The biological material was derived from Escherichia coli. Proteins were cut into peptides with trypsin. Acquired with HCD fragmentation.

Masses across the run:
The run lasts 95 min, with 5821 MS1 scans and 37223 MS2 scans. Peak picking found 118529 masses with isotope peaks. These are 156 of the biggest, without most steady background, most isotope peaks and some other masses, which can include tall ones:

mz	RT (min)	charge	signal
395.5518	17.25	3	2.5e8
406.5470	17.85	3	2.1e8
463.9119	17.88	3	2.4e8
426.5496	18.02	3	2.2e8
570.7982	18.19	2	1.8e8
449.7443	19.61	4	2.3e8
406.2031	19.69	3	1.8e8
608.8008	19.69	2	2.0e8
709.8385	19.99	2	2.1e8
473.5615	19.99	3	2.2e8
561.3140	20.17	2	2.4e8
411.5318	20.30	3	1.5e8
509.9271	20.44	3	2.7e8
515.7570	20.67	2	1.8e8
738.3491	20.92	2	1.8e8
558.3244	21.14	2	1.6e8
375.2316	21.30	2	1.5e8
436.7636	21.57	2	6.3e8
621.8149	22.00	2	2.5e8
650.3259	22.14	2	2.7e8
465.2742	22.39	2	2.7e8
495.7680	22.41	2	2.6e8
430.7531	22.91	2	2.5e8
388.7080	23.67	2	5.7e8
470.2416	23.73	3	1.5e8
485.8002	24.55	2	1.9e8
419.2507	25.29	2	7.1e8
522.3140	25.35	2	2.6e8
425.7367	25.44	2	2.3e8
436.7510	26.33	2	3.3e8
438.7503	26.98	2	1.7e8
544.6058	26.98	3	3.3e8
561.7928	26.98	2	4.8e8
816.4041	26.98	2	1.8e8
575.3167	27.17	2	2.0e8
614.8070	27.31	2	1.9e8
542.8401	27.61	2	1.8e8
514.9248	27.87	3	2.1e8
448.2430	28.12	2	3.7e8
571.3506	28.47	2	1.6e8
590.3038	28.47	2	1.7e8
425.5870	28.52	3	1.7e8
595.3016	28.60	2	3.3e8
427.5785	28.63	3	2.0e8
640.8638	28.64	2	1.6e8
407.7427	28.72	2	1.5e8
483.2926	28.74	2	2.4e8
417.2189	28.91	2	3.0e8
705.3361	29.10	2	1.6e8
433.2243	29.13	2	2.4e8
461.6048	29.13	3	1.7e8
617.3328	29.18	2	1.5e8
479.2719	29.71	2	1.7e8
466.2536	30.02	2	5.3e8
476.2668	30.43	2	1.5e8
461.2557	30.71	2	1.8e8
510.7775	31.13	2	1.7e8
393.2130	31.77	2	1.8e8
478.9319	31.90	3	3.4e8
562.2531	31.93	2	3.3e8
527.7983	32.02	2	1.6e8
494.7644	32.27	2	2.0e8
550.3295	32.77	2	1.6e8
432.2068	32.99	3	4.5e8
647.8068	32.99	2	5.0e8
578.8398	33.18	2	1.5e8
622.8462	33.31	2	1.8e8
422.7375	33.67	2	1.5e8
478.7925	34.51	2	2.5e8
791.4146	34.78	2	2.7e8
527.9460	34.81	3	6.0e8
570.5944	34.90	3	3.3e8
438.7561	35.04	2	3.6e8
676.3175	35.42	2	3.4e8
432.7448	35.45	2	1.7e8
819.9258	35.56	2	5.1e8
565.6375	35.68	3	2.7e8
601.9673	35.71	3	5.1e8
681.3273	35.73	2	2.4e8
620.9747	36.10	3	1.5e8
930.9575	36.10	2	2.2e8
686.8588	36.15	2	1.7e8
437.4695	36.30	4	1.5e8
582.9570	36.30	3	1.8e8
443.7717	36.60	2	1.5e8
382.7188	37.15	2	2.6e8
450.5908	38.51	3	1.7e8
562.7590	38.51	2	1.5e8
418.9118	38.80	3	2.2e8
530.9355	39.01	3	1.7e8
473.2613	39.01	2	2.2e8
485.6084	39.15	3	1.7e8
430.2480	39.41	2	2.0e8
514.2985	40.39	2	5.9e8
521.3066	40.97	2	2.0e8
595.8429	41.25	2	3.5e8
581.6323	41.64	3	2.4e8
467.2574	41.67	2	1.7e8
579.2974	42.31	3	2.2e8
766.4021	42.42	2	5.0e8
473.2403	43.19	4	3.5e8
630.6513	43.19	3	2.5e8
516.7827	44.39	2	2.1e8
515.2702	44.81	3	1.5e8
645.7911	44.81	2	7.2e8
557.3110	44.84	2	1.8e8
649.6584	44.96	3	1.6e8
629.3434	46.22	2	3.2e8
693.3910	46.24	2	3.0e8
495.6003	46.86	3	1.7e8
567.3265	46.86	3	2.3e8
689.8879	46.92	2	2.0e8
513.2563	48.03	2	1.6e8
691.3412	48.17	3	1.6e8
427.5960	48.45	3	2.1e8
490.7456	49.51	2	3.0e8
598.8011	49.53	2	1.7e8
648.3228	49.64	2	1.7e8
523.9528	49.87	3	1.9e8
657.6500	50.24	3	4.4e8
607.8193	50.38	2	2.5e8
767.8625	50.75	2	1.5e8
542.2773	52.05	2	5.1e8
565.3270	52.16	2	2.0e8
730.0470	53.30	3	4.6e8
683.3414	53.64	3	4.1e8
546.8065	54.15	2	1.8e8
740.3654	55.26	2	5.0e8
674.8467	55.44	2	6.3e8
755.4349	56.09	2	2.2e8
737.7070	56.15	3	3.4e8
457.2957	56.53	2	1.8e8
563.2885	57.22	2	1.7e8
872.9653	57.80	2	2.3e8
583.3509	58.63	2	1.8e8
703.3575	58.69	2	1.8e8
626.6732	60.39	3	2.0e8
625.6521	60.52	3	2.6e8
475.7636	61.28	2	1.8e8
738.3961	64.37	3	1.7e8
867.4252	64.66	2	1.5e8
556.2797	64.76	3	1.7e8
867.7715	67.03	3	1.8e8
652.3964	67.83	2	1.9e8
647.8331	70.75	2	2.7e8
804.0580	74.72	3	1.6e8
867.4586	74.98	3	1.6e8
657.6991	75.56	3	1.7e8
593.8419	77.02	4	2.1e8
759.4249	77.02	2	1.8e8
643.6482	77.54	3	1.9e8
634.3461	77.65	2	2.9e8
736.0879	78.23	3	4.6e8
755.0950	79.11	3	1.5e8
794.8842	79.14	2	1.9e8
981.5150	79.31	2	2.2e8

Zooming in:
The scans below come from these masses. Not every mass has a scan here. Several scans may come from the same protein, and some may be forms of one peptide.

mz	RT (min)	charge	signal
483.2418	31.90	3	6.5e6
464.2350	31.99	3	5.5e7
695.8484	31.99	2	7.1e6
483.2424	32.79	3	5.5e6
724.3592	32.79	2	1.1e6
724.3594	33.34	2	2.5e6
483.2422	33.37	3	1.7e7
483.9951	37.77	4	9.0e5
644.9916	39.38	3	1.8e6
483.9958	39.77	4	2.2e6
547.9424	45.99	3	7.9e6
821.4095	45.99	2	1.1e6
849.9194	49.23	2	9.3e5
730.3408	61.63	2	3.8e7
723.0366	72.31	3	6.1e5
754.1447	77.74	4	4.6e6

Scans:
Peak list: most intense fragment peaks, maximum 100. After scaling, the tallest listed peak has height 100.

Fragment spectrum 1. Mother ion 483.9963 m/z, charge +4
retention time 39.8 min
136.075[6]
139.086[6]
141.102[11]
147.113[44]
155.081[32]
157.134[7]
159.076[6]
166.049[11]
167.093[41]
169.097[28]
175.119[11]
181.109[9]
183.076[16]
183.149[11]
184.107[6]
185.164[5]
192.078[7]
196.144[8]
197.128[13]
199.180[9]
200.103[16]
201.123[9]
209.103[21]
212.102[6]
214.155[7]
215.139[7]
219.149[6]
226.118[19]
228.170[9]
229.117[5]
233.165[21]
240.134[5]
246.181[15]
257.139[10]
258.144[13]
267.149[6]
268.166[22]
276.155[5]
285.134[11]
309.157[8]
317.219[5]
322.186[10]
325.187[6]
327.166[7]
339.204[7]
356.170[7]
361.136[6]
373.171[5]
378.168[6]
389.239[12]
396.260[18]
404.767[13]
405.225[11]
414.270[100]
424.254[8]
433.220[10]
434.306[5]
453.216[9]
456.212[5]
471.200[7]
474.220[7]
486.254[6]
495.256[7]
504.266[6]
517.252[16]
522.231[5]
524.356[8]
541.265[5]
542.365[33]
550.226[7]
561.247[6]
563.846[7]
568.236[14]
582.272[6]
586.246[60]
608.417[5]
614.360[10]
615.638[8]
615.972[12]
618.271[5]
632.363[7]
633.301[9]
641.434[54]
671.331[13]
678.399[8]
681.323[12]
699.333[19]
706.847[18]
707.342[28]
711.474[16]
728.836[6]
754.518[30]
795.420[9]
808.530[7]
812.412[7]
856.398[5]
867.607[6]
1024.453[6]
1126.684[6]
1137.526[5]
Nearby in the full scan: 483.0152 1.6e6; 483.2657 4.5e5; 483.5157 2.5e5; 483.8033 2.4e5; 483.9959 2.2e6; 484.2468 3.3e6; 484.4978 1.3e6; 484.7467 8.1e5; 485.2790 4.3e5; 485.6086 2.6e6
Best candidate: AQIAHFFEH(+57.02)YKDLEK [70%]
Protein: Inorganic pyrophosphatase (ppa, P0A7B0), if the peptide is right
Ions assigned: 147.11 [y1], 276.16 [y2], 389.24 [y3], 504.27 [y4], 632.36 [y5], 795.42 [y6], 495.26 [y7^2], 706.85 [y10^2], 517.25 [y11^3], 200.10 [b2], 258.14 [y2-H2O], 486.25 [y4-H2O], 183.08 [b2-NH3], 136.08 [imm. Y]

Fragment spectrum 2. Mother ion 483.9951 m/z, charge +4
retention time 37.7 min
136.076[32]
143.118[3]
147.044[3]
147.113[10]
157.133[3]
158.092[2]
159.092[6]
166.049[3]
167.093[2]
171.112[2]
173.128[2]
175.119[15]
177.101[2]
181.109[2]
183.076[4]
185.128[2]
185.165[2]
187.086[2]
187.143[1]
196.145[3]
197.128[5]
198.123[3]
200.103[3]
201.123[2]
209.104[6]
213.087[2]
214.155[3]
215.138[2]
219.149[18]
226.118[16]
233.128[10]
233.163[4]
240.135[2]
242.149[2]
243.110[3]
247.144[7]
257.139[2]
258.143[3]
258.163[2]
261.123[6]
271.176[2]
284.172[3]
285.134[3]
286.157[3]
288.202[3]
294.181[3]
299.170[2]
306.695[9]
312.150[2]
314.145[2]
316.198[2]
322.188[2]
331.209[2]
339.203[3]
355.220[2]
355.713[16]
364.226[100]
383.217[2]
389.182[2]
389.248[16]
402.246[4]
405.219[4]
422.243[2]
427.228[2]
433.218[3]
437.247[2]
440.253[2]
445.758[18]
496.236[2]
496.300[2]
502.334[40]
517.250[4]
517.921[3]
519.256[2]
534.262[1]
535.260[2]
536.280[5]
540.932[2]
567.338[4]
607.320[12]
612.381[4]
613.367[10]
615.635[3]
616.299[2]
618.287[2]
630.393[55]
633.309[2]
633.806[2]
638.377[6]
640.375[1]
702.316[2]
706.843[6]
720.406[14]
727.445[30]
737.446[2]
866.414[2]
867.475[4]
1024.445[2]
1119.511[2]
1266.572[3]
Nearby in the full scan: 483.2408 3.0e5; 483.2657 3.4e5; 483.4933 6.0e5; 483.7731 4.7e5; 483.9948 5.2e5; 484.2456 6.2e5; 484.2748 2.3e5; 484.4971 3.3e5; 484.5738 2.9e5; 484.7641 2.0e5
Best candidate: no reliable match

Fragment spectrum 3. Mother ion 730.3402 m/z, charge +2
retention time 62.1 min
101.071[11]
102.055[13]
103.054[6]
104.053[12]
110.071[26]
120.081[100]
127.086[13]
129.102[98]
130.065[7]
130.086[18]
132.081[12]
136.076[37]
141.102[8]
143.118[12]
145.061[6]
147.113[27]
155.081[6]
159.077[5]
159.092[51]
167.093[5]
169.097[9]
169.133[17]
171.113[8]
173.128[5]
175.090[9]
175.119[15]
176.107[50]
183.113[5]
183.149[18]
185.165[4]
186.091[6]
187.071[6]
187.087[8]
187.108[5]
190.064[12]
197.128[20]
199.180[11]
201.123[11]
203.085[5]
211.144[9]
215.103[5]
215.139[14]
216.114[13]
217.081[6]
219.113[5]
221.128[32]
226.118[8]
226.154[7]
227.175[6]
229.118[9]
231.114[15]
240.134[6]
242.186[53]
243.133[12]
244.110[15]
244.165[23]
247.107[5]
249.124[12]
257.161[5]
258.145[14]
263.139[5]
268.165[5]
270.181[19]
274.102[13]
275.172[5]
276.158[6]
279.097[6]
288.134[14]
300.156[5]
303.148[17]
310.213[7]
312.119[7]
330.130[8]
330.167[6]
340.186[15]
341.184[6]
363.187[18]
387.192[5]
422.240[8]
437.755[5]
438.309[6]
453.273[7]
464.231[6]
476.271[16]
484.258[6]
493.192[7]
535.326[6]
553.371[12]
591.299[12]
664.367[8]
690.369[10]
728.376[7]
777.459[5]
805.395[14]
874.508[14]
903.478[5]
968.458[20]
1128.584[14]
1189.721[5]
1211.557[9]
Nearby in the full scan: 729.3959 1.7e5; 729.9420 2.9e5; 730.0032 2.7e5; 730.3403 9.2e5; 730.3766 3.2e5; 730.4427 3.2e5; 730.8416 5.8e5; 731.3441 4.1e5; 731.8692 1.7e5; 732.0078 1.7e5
Best candidate: FTGWYDVDLSEK [99%]
Protein: 2,3-bisphosphoglycerate-dependent phosphoglycerate mutase (gpmA, P62709)
Ions assigned: 147.11 [y1], 276.16 [y2], 363.19 [y3], 476.27 [y4], 591.30 [y5], 690.37 [y6], 805.40 [y7], 968.46 [y8], 1211.56 [y10], 249.12 [b2], 129.10 [y1-H2O], 130.09 [y1-NH3], 258.15 [y2-H2O], 231.11 [b2-H2O], 288.13 [b3-H2O], 221.13 [a2], 330.13 [int(DVD)], 330.17 [int(LSE)], 493.19 [int(YDVD)], 102.06 [imm. E], 120.08 [imm. F], 136.08 [imm. Y], 159.09 [imm. W]

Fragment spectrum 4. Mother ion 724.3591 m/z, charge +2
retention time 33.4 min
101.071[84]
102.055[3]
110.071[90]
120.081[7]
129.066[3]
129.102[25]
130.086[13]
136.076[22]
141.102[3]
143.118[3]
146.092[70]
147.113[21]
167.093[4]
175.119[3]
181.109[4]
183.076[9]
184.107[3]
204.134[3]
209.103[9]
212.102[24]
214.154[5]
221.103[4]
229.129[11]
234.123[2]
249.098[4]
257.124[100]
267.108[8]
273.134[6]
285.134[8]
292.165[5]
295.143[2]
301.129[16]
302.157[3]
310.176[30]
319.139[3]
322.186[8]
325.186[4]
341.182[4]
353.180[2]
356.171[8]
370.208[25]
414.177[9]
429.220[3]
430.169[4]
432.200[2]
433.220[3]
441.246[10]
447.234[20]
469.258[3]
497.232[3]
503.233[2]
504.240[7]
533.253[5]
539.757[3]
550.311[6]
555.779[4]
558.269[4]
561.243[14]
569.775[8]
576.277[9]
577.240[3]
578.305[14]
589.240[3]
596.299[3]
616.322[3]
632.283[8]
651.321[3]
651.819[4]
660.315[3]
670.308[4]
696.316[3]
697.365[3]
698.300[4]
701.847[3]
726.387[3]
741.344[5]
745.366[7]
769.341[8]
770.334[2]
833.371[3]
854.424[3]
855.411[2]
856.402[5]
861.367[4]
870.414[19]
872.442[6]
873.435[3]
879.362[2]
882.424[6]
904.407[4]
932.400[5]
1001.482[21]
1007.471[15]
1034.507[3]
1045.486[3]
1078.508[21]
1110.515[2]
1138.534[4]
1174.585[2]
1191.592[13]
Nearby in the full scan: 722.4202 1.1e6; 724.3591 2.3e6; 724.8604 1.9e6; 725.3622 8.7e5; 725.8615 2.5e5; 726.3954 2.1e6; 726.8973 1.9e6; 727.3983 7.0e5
Best candidate: (+57.02)-AQIAHFFEHYK [85%]
Protein: Inorganic pyrophosphatase (ppa, P0A7B0)
Ions assigned: 147.11 [y1], 310.18 [y2], 447.23 [y3], 576.28 [y4], 870.41 [y6], 1007.47 [y7], 504.24 [y7^2], 1078.51 [y8], 539.76 [y8^2], 1191.59 [y9], 596.30 [y9^2], 129.07 [b1], 257.12 [b2], 370.21 [b3], 441.25 [b4], 578.31 [b5], 872.44 [b7], 1001.48 [b8], 1138.53 [b9], 569.78 [b9^2], 129.10 [y1-H2O], 130.09 [y1-NH3], 292.17 [y2-H2O], 558.27 [y4-H2O], 651.32 [y10-H2O^2], 651.82 [y10-NH3^2], 353.18 [b3-NH3], 854.42 [b7-H2O], 855.41 [b7-NH3], 101.07 [a1], 229.13 [a2], 550.31 [a5], 181.11 [int(AH-CO)], 209.10 [int(AH)], 249.10 [int(EH-H2O)], 267.11 [int(EH)], 273.13 [int(HY-CO)], 285.13 [int(HF)], 295.14 [int(FF)], 301.13 [int(HY)], 322.19 [int(IAH)], 356.17 [int(AHF)], 414.18 [int(FEH)], 430.17 [int(EHY)], 432.20 [int(HFF)], 469.26 [int(IAHF)], 561.24 [int(HFFE)], 577.24 [int(FEHY)], 102.06 [imm. E], 110.07 [imm. H], 120.08 [imm. F], 136.08 [imm. Y]

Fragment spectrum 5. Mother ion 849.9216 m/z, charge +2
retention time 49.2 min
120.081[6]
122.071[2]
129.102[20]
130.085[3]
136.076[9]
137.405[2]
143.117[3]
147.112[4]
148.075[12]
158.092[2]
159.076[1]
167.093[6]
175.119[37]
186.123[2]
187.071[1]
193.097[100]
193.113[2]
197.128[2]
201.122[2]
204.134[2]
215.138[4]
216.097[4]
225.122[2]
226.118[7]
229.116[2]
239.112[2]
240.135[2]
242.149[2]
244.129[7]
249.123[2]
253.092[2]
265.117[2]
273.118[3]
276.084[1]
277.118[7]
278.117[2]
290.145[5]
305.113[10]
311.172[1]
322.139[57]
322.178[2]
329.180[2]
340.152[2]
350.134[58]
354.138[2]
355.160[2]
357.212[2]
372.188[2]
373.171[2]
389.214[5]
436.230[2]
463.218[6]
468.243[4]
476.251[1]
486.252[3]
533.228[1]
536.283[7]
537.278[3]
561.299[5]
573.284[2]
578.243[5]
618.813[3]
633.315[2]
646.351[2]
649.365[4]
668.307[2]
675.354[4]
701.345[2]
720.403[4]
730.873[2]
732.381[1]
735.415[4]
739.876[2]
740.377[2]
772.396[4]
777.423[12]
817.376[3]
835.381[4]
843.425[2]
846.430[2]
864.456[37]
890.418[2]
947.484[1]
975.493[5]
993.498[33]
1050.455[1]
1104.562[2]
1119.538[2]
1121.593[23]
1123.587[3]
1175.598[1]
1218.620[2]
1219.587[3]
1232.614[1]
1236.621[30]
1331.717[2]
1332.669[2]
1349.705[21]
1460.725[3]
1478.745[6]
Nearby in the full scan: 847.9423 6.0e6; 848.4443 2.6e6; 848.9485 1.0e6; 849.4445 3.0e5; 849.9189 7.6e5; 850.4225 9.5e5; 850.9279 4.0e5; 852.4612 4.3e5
Best candidate: (+57.02)-YEIDKESGALFVDR [85%]
Protein: Inorganic pyrophosphatase (ppa, P0A7B0)
Ions assigned: 175.12 [y1], 290.15 [y2], 389.21 [y3], 536.28 [y4], 649.37 [y5], 720.40 [y6], 777.42 [y7], 864.46 [y8], 993.50 [y9], 1121.59 [y10], 561.30 [y10^2], 1236.62 [y11], 618.81 [y11^2], 1349.71 [y12], 675.35 [y12^2], 1478.75 [y13], 739.88 [y13^2], 350.13 [b2], 463.22 [b3], 578.24 [b4], 835.38 [b6], 158.09 [y1-NH3], 273.12 [y2-NH3], 372.19 [y3-NH3], 975.49 [y9-H2O], 1104.56 [y10-NH3], 1218.62 [y11-H2O], 1219.59 [y11-NH3], 1332.67 [y12-NH3], 1460.73 [y13-H2O], 730.87 [y13-H2O^2], 817.38 [b6-H2O], 193.10 [a1], 322.14 [a2], 201.12 [int(ID-CO)], 216.10 [int(SGA)], 229.12 [int(ID)], 242.15 [int(GAL)], 244.13 [int(DK)], 329.18 [int(SGAL)], 355.16 [int(DKE-H2O)], 357.21 [int(IDK)], 373.17 [int(DKE)], 486.25 [int(EIDK)], 120.08 [imm. F], 136.08 [imm. Y], 740.38 [y13^2+i]

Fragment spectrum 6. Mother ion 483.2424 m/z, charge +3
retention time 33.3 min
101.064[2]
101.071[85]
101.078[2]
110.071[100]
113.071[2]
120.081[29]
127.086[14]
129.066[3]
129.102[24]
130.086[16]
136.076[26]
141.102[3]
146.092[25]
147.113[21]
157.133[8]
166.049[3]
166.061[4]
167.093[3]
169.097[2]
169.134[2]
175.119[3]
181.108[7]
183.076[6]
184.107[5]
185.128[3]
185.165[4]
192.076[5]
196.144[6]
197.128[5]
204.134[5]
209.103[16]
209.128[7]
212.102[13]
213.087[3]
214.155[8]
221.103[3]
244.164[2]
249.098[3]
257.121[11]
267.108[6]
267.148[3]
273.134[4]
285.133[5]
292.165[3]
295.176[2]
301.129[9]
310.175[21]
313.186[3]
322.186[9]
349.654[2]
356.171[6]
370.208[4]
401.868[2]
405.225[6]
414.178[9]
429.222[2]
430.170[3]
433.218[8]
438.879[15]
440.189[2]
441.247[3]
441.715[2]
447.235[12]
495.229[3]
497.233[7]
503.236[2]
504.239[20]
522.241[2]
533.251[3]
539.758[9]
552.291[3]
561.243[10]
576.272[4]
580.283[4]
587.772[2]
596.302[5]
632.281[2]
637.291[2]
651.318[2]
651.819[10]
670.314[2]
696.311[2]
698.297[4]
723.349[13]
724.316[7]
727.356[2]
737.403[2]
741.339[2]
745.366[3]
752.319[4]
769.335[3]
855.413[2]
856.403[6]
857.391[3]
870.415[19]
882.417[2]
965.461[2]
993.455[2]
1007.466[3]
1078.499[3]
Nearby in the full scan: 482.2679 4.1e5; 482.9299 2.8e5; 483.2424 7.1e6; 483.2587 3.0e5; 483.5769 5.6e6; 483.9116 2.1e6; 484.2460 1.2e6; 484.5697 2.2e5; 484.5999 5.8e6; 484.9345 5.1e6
Same neutral mass as scan 4, at another charge and at about the same time. The peaks in common include scan 4's y3, y4, y6, y7, y7^2, y8, y8^2 and y9^2.
Best candidate: (+57.02)-AQIAHFFEHYK [90%]
Protein: Inorganic pyrophosphatase (ppa, P0A7B0)
Ions assigned: 147.11 [y1], 310.18 [y2], 447.24 [y3], 576.27 [y4], 723.35 [y5], 870.42 [y6], 1007.47 [y7], 504.24 [y7^2], 1078.50 [y8], 539.76 [y8^2], 596.30 [y9^2], 129.07 [b1], 257.12 [b2], 370.21 [b3], 441.25 [b4], 129.10 [y1-H2O], 130.09 [y1-NH3], 292.17 [y2-H2O], 429.22 [y3-H2O], 495.23 [y7-H2O^2], 651.82 [y10-NH3^2], 855.41 [b7-NH3], 101.07 [a1], 157.13 [int(IA-CO)], 181.11 [int(AH-CO)], 185.13 [int(IA)], 209.10 [int(AH)], 249.10 [int(EH-H2O)], 267.11 [int(EH)], 273.13 [int(HY-CO)], 285.13 [int(HF)], 301.13 [int(HY)], 313.19 [int(QIA)], 322.19 [int(IAH)], 356.17 [int(AHF)], 414.18 [int(FEH)], 430.17 [int(EHY)], 503.24 [int(AHFF)], 561.24 [int(HFFE)], 110.07 [imm. H], 120.08 [imm. F], 136.08 [imm. Y]

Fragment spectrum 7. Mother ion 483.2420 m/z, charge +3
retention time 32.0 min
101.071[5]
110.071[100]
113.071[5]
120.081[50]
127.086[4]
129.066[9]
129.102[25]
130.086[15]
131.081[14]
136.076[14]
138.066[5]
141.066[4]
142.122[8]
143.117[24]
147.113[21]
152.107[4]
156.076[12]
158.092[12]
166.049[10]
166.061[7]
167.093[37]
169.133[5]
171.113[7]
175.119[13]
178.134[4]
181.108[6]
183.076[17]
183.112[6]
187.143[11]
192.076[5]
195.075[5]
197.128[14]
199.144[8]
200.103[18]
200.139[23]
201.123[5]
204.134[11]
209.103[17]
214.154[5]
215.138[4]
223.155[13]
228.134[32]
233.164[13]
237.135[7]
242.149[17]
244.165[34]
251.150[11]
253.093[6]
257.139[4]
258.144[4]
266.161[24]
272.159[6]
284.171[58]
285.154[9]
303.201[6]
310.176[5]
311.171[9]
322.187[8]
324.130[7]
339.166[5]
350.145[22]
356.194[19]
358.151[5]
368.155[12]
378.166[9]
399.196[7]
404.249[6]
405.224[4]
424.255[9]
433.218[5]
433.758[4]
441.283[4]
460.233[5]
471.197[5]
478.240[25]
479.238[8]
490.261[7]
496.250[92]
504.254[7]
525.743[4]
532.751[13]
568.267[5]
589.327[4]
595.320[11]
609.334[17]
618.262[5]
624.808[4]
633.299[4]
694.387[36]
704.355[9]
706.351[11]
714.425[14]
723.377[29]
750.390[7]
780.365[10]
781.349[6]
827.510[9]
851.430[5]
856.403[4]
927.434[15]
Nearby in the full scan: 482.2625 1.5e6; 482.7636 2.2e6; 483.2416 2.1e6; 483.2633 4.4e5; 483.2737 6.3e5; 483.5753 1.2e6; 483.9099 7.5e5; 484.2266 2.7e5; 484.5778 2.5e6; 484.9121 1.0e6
Best candidate: AQIAHFFEH(+57.02)YK [75%]
Protein: Inorganic pyrophosphatase (ppa, P0A7B0), if the peptide is right
Ions assigned: 147.11 [y1], 310.18 [y2], 504.25 [y3], 633.30 [y4], 780.37 [y5], 927.43 [y6], 532.75 [y7^2], 568.27 [y8^2], 624.81 [y9^2], 200.10 [b2], 129.10 [y1-H2O], 130.09 [y1-NH3], 183.08 [b2-NH3], 322.19 [int(IAH)], 471.20 [int(FEH(+57.02))], 618.26 [int(FFEH(+57.02))], 101.07 [imm. Q], 110.07 [imm. H], 120.08 [imm. F], 136.08 [imm. Y]

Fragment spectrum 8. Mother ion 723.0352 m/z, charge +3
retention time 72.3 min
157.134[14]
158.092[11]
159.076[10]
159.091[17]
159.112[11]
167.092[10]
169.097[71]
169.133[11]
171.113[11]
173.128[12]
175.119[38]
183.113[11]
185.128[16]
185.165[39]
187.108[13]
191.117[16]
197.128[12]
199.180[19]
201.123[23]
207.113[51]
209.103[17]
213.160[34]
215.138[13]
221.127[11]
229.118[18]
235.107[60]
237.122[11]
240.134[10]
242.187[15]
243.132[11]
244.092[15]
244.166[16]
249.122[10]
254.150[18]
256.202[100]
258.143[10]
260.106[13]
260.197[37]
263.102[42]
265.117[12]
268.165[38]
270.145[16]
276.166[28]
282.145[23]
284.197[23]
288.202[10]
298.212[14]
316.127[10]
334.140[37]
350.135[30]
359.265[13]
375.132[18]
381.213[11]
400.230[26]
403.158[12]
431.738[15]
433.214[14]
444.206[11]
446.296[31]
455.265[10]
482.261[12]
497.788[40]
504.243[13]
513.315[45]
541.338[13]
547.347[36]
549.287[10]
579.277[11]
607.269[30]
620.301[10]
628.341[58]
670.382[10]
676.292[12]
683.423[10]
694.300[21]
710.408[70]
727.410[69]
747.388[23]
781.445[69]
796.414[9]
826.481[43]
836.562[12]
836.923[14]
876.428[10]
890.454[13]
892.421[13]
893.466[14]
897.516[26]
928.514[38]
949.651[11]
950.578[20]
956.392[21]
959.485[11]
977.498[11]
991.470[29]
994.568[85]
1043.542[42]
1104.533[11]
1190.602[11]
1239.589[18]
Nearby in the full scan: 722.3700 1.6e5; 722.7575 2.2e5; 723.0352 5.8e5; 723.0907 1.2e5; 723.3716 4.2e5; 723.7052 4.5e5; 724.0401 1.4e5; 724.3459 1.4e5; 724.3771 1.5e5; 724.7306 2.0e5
Best candidate: (+57.02)-LLKEEGYSFDFAYTSVLK [75%]
Protein: 2,3-bisphosphoglycerate-dependent phosphoglycerate mutase (gpmA, P62709), if the peptide is right
Ions assigned: 260.20 [y2], 359.27 [y3], 446.30 [y4], 547.35 [y5], 710.41 [y6], 781.45 [y7], 928.51 [y8], 1043.54 [y9], 1190.60 [y10], 171.11 [b1], 284.20 [b2], 541.34 [b4], 670.38 [b5], 890.45 [b7], 977.50 [b8], 1239.59 [b10], 620.30 [b10^2], 242.19 [y2-H2O], 215.14 [y4-NH3^2], 959.49 [b8-H2O], 256.20 [a2], 334.14 [int(DFA)], 350.14 [int(EGY)], 444.21 [int(KEEG)]

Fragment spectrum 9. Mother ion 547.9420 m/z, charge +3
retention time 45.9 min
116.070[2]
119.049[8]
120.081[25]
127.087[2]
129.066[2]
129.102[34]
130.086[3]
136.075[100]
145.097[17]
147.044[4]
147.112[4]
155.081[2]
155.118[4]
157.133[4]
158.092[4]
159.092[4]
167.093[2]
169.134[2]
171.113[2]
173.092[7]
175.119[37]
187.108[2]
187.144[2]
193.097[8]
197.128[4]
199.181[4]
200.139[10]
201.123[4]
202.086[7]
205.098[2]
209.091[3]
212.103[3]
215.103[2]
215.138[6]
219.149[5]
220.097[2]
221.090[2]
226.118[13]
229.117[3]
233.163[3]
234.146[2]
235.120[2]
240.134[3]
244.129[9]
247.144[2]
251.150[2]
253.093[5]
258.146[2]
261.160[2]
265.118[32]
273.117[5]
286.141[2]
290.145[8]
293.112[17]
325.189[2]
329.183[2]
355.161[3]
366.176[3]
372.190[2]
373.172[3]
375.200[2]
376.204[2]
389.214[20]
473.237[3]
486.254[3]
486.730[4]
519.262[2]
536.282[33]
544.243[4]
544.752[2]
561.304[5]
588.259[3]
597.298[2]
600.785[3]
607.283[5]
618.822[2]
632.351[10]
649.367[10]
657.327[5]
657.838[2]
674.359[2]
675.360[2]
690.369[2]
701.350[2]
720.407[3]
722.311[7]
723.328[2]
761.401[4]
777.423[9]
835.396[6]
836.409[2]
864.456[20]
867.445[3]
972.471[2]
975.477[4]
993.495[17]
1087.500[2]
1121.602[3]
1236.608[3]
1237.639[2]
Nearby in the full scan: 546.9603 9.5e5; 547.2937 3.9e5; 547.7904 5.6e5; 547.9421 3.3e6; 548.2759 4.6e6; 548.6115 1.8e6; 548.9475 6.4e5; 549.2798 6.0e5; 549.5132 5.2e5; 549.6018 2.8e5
Compared with scan 5, the neutral mass is about 57.02 Da lighter. The peaks in common include that scan's y7, y8, y9, y10, y10^2, y11, y11^2 and y12^2. Moved by the same mass: that scan's b2 to 293.11.
Best candidate: YEIDKESGALFVDR [99%]
Protein: Inorganic pyrophosphatase (ppa, P0A7B0)
Ions assigned: 175.12 [y1], 290.15 [y2], 389.21 [y3], 536.28 [y4], 649.37 [y5], 325.19 [y5^2], 720.41 [y6], 777.42 [y7], 864.46 [y8], 993.50 [y9], 1121.60 [y10], 561.30 [y10^2], 1236.61 [y11], 618.82 [y11^2], 675.36 [y12^2], 293.11 [b2], 158.09 [y1-NH3], 273.12 [y2-NH3], 372.19 [y3-NH3], 519.26 [y4-NH3], 632.35 [y5-NH3], 975.48 [y9-H2O], 265.12 [a2], 129.07 [int(GA)], 187.11 [int(VD-CO)], 201.12 [int(ID-CO)], 215.10 [int(VD)], 219.15 [int(FV-CO)], 229.12 [int(ID)], 233.16 [int(LF-CO)], 240.13 [int(KE-H2O)], 244.13 [int(DK)], 247.14 [int(FV)], 258.15 [int(KE)], 261.16 [int(LF)], 329.18 [int(SGAL)], 355.16 [int(DKE-H2O)], 373.17 [int(DKE)], 486.25 [int(EIDK)], 120.08 [imm. F], 136.08 [imm. Y]

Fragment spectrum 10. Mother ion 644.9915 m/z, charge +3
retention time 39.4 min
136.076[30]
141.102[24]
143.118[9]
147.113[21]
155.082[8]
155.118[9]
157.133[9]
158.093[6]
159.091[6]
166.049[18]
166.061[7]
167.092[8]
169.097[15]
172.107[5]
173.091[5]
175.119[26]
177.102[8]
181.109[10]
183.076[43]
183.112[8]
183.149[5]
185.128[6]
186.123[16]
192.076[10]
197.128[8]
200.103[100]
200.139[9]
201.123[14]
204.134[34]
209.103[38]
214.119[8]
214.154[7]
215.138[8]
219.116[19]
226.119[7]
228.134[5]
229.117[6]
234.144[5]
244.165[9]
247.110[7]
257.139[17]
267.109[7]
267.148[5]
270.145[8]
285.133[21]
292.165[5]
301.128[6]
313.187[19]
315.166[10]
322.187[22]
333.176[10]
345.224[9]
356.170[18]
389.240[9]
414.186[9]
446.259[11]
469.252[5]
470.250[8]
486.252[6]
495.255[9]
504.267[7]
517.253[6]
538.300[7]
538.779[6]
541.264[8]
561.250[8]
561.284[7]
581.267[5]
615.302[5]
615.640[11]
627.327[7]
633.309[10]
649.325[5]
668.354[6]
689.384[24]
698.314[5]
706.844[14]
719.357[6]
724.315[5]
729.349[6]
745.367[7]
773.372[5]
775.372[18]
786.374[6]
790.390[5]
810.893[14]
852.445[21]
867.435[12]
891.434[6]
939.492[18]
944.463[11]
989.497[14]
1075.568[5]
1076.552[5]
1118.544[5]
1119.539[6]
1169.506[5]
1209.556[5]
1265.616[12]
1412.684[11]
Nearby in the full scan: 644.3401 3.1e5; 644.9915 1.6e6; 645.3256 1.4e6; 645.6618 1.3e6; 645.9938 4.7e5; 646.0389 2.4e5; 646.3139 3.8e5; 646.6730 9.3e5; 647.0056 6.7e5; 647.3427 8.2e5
Best candidate: AQIAHFFEHYKDLEK(+57.02) [65%]; else AQIAHFFEHYKDLE(+57.02)K [10%]
Protein: Inorganic pyrophosphatase (ppa, P0A7B0), if the peptide is right
Ions assigned (top candidate): 204.13 [y1], 333.18 [y2], 167.09 [y2^2], 446.26 [y3], 561.28 [y4], 689.38 [y5], 852.45 [y6], 989.50 [y7], 495.26 [y7^2], 1118.54 [y8], 1265.62 [y9], 633.31 [y9^2], 1412.68 [y10], 706.84 [y10^2], 775.37 [y11^2], 810.89 [y12^2], 867.44 [y13^2], 200.10 [b2], 313.19 [b3], 668.35 [b6], 944.46 [b8], 541.26 [b9^2], 186.12 [y1-H2O], 315.17 [y2-H2O], 486.25 [y7-H2O^2], 183.08 [b2-NH3], 172.11 [a2], 157.13 [int(IA-CO)], 181.11 [int(AH-CO)], 185.13 [int(IA)], 201.12 [int(DL-CO)], 209.10 [int(AH)], 229.12 [int(DL)], 257.14 [int(HF-CO)], 267.11 [int(EH)], 285.13 [int(HF)], 292.17 [int(YK)], 301.13 [int(HY)], 322.19 [int(IAH)], 356.17 [int(AHF)], 469.25 [int(IAHF)], 136.08 [imm. Y], 1119.54 [y8+i]

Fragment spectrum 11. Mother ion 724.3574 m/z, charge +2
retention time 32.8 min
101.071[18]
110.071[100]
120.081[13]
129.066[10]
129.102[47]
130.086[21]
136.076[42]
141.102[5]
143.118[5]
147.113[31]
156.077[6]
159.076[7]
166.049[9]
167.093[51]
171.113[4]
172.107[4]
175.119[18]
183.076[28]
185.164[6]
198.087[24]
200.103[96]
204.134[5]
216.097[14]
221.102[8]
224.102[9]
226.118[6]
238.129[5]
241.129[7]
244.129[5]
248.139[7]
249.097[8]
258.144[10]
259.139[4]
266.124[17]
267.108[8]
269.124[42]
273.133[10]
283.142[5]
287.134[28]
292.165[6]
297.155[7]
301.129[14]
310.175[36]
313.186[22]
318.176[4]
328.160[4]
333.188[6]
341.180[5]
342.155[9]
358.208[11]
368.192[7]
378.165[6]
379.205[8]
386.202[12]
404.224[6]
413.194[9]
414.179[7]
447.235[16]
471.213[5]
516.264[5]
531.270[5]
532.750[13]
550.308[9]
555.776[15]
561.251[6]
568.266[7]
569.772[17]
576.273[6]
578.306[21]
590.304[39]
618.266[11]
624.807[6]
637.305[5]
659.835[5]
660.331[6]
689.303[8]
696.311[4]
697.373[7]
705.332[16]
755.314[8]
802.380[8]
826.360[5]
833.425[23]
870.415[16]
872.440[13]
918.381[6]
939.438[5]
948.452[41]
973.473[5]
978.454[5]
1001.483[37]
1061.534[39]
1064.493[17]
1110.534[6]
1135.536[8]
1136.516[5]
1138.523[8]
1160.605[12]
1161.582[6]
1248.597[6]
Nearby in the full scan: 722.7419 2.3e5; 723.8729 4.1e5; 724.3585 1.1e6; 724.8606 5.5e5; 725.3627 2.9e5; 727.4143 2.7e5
Same precursor as scan 4. A modification may sit on another residue here, which would move the fragments between the two sites. Shared peaks include that scan's b7, b8, b9^2, y1, y2, y3, y4 and y6.
Best candidate: AQIAH(+57.02)FFEHYK [90%]
Protein: Inorganic pyrophosphatase (ppa, P0A7B0)
Ions assigned: 147.11 [y1], 310.18 [y2], 447.24 [y3], 576.27 [y4], 870.42 [y6], 1064.49 [y7], 532.75 [y7^2], 1135.54 [y8], 568.27 [y8^2], 624.81 [y9^2], 200.10 [b2], 313.19 [b3], 578.31 [b5], 872.44 [b7], 1001.48 [b8], 569.77 [b9^2], 129.10 [y1-H2O], 130.09 [y1-NH3], 292.17 [y2-H2O], 705.33 [y5-H2O], 183.08 [b2-NH3], 172.11 [a2], 550.31 [a5], 238.13 [int(AH(+57.02)-CO)], 249.10 [int(EH-H2O)], 266.12 [int(AH(+57.02))], 267.11 [int(EH)], 273.13 [int(HY-CO)], 301.13 [int(HY)], 342.16 [int(H(+57.02)F)], 413.19 [int(AH(+57.02)F)], 414.18 [int(FEH)], 618.27 [int(H(+57.02)FFE)], 101.07 [imm. Q], 110.07 [imm. H], 120.08 [imm. F], 136.08 [imm. Y]

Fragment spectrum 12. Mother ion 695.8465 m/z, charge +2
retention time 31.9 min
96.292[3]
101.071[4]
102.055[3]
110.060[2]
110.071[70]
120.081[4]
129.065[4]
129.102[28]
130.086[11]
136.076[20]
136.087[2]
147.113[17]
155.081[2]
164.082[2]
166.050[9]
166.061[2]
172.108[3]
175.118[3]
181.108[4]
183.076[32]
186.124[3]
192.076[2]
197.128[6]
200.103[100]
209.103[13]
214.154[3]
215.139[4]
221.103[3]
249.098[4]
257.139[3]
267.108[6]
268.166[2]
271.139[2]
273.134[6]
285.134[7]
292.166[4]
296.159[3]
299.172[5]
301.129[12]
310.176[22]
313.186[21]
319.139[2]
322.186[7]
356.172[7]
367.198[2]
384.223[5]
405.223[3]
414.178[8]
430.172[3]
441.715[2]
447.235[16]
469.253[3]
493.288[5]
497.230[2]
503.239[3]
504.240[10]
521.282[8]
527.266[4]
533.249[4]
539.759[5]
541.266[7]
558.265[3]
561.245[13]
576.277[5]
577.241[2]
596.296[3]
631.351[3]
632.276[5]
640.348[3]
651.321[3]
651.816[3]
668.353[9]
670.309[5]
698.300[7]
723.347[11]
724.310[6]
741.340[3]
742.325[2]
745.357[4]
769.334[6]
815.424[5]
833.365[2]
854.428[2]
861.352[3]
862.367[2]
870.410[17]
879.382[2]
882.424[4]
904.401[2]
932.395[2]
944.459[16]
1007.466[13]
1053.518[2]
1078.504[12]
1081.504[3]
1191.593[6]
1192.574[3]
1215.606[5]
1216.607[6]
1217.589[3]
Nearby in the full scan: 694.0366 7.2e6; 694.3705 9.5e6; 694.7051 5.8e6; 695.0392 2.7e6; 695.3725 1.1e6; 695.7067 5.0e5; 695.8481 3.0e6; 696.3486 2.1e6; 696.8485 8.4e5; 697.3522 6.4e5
Compared with scan 11, this peptide measures about 57.02 Da lighter. Shared peaks include scan 11's b2, b3, y1, y2, y3, y4 and y6. Moved by the same mass, divided by the ion's charge: scan 11's b5 to 521.28, b7 to 815.42, b8 to 944.46, b9^2 to 541.27, y7 to 1007.47.
Best candidate: AQIAHFFEHYK [99%]
Protein: Inorganic pyrophosphatase (ppa, P0A7B0)
Ions assigned: 147.11 [y1], 310.18 [y2], 447.24 [y3], 576.28 [y4], 723.35 [y5], 870.41 [y6], 1007.47 [y7], 504.24 [y7^2], 1078.50 [y8], 539.76 [y8^2], 1191.59 [y9], 596.30 [y9^2], 200.10 [b2], 313.19 [b3], 384.22 [b4], 521.28 [b5], 668.35 [b6], 815.42 [b7], 944.46 [b8], 541.27 [b9^2], 129.10 [y1-H2O], 130.09 [y1-NH3], 292.17 [y2-H2O], 558.27 [y4-H2O], 651.82 [y10-NH3^2], 183.08 [b2-NH3], 296.16 [b3-NH3], 367.20 [b4-NH3], 651.32 [b6-NH3], 172.11 [a2], 493.29 [a5], 181.11 [int(AH-CO)], 209.10 [int(AH)], 249.10 [int(EH-H2O)], 257.14 [int(HF-CO)], 267.11 [int(EH)], 273.13 [int(HY-CO)], 285.13 [int(HF)], 301.13 [int(HY)], 322.19 [int(IAH)], 356.17 [int(AHF)], 414.18 [int(FEH)], 430.17 [int(EHY)], 469.25 [int(IAHF)], 503.24 [int(AHFF)], 561.25 [int(HFFE)], 577.24 [int(FEHY)], 101.07 [imm. Q], 102.06 [imm. E], 110.07 [imm. H], 120.08 [imm. F], 136.08 [imm. Y]

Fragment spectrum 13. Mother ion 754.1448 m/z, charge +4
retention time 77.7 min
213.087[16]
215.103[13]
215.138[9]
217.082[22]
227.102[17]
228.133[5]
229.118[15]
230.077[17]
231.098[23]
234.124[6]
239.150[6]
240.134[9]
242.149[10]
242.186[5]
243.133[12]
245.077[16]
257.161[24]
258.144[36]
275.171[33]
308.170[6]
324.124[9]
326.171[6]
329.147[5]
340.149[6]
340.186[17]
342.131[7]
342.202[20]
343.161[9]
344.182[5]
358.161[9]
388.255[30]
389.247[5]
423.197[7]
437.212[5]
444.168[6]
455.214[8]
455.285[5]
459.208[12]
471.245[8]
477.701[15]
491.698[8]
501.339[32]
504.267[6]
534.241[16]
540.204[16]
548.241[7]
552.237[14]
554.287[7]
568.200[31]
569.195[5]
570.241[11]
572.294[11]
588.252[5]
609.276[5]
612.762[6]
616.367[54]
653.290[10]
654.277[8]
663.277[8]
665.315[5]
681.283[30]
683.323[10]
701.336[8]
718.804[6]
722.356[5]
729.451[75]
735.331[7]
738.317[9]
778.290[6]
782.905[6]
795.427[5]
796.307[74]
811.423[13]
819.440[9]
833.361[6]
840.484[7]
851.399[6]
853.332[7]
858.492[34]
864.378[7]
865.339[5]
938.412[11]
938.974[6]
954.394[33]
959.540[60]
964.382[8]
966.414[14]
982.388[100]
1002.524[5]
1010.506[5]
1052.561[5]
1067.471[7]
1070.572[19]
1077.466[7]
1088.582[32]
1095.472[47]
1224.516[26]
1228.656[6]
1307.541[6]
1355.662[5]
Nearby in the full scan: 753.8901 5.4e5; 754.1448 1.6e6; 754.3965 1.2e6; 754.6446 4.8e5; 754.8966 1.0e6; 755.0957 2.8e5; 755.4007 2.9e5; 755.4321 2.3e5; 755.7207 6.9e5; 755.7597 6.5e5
Best candidate: DVNDLPELLKAQIAHFFEHYKDLEK via the M+1 peak [85%]
Protein: Inorganic pyrophosphatase (ppa, P0A7B0)
Ions assigned: 504.27 [y4], 795.43 [y6], 1355.66 [y10], 1002.52 [y16^2], 1228.66 [y20^2], 819.44 [y20^3], 215.10 [b2], 329.15 [b3], 444.17 [b4], 258.14 [y2-H2O], 308.17 [y5-NH3^2]

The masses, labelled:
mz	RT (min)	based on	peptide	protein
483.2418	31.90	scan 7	AQIAHFFEH(+57.02)YK (uncertain)	ppa, if the peptide is right
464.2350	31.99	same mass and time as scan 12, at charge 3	AQIAHFFEHYK	ppa
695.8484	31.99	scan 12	AQIAHFFEHYK	ppa
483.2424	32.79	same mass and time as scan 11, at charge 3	AQIAH(+57.02)FFEHYK	ppa
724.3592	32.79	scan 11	AQIAH(+57.02)FFEHYK	ppa
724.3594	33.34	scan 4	(+57.02)-AQIAHFFEHYK	ppa
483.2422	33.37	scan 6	(+57.02)-AQIAHFFEHYK	ppa
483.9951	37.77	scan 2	unknown	-
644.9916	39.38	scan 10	AQIAHFFEHYKDLEK(+57.02) (uncertain)	ppa, if the peptide is right
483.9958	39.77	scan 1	AQIAHFFEH(+57.02)YKDLEK (uncertain)	ppa, if the peptide is right
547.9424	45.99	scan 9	YEIDKESGALFVDR	ppa
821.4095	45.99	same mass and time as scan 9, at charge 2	YEIDKESGALFVDR	ppa
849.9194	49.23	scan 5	(+57.02)-YEIDKESGALFVDR	ppa
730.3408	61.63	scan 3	FTGWYDVDLSEK	gpmA
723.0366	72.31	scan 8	(+57.02)-LLKEEGYSFDFAYTSVLK (uncertain)	gpmA, if the peptide is right
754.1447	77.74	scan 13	DVNDLPELLKAQIAHFFEHYKDLEK via the M+1 peak	ppa

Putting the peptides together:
- Scans 4, 5, 6, 9, 11, 12 and 13: 3 peptides of Inorganic pyrophosphatase (ppa, P0A7B0). These scans cover residues 31-44 and 123-147 of its 176 residues. Scans 1, 7 and 10 may belong here too.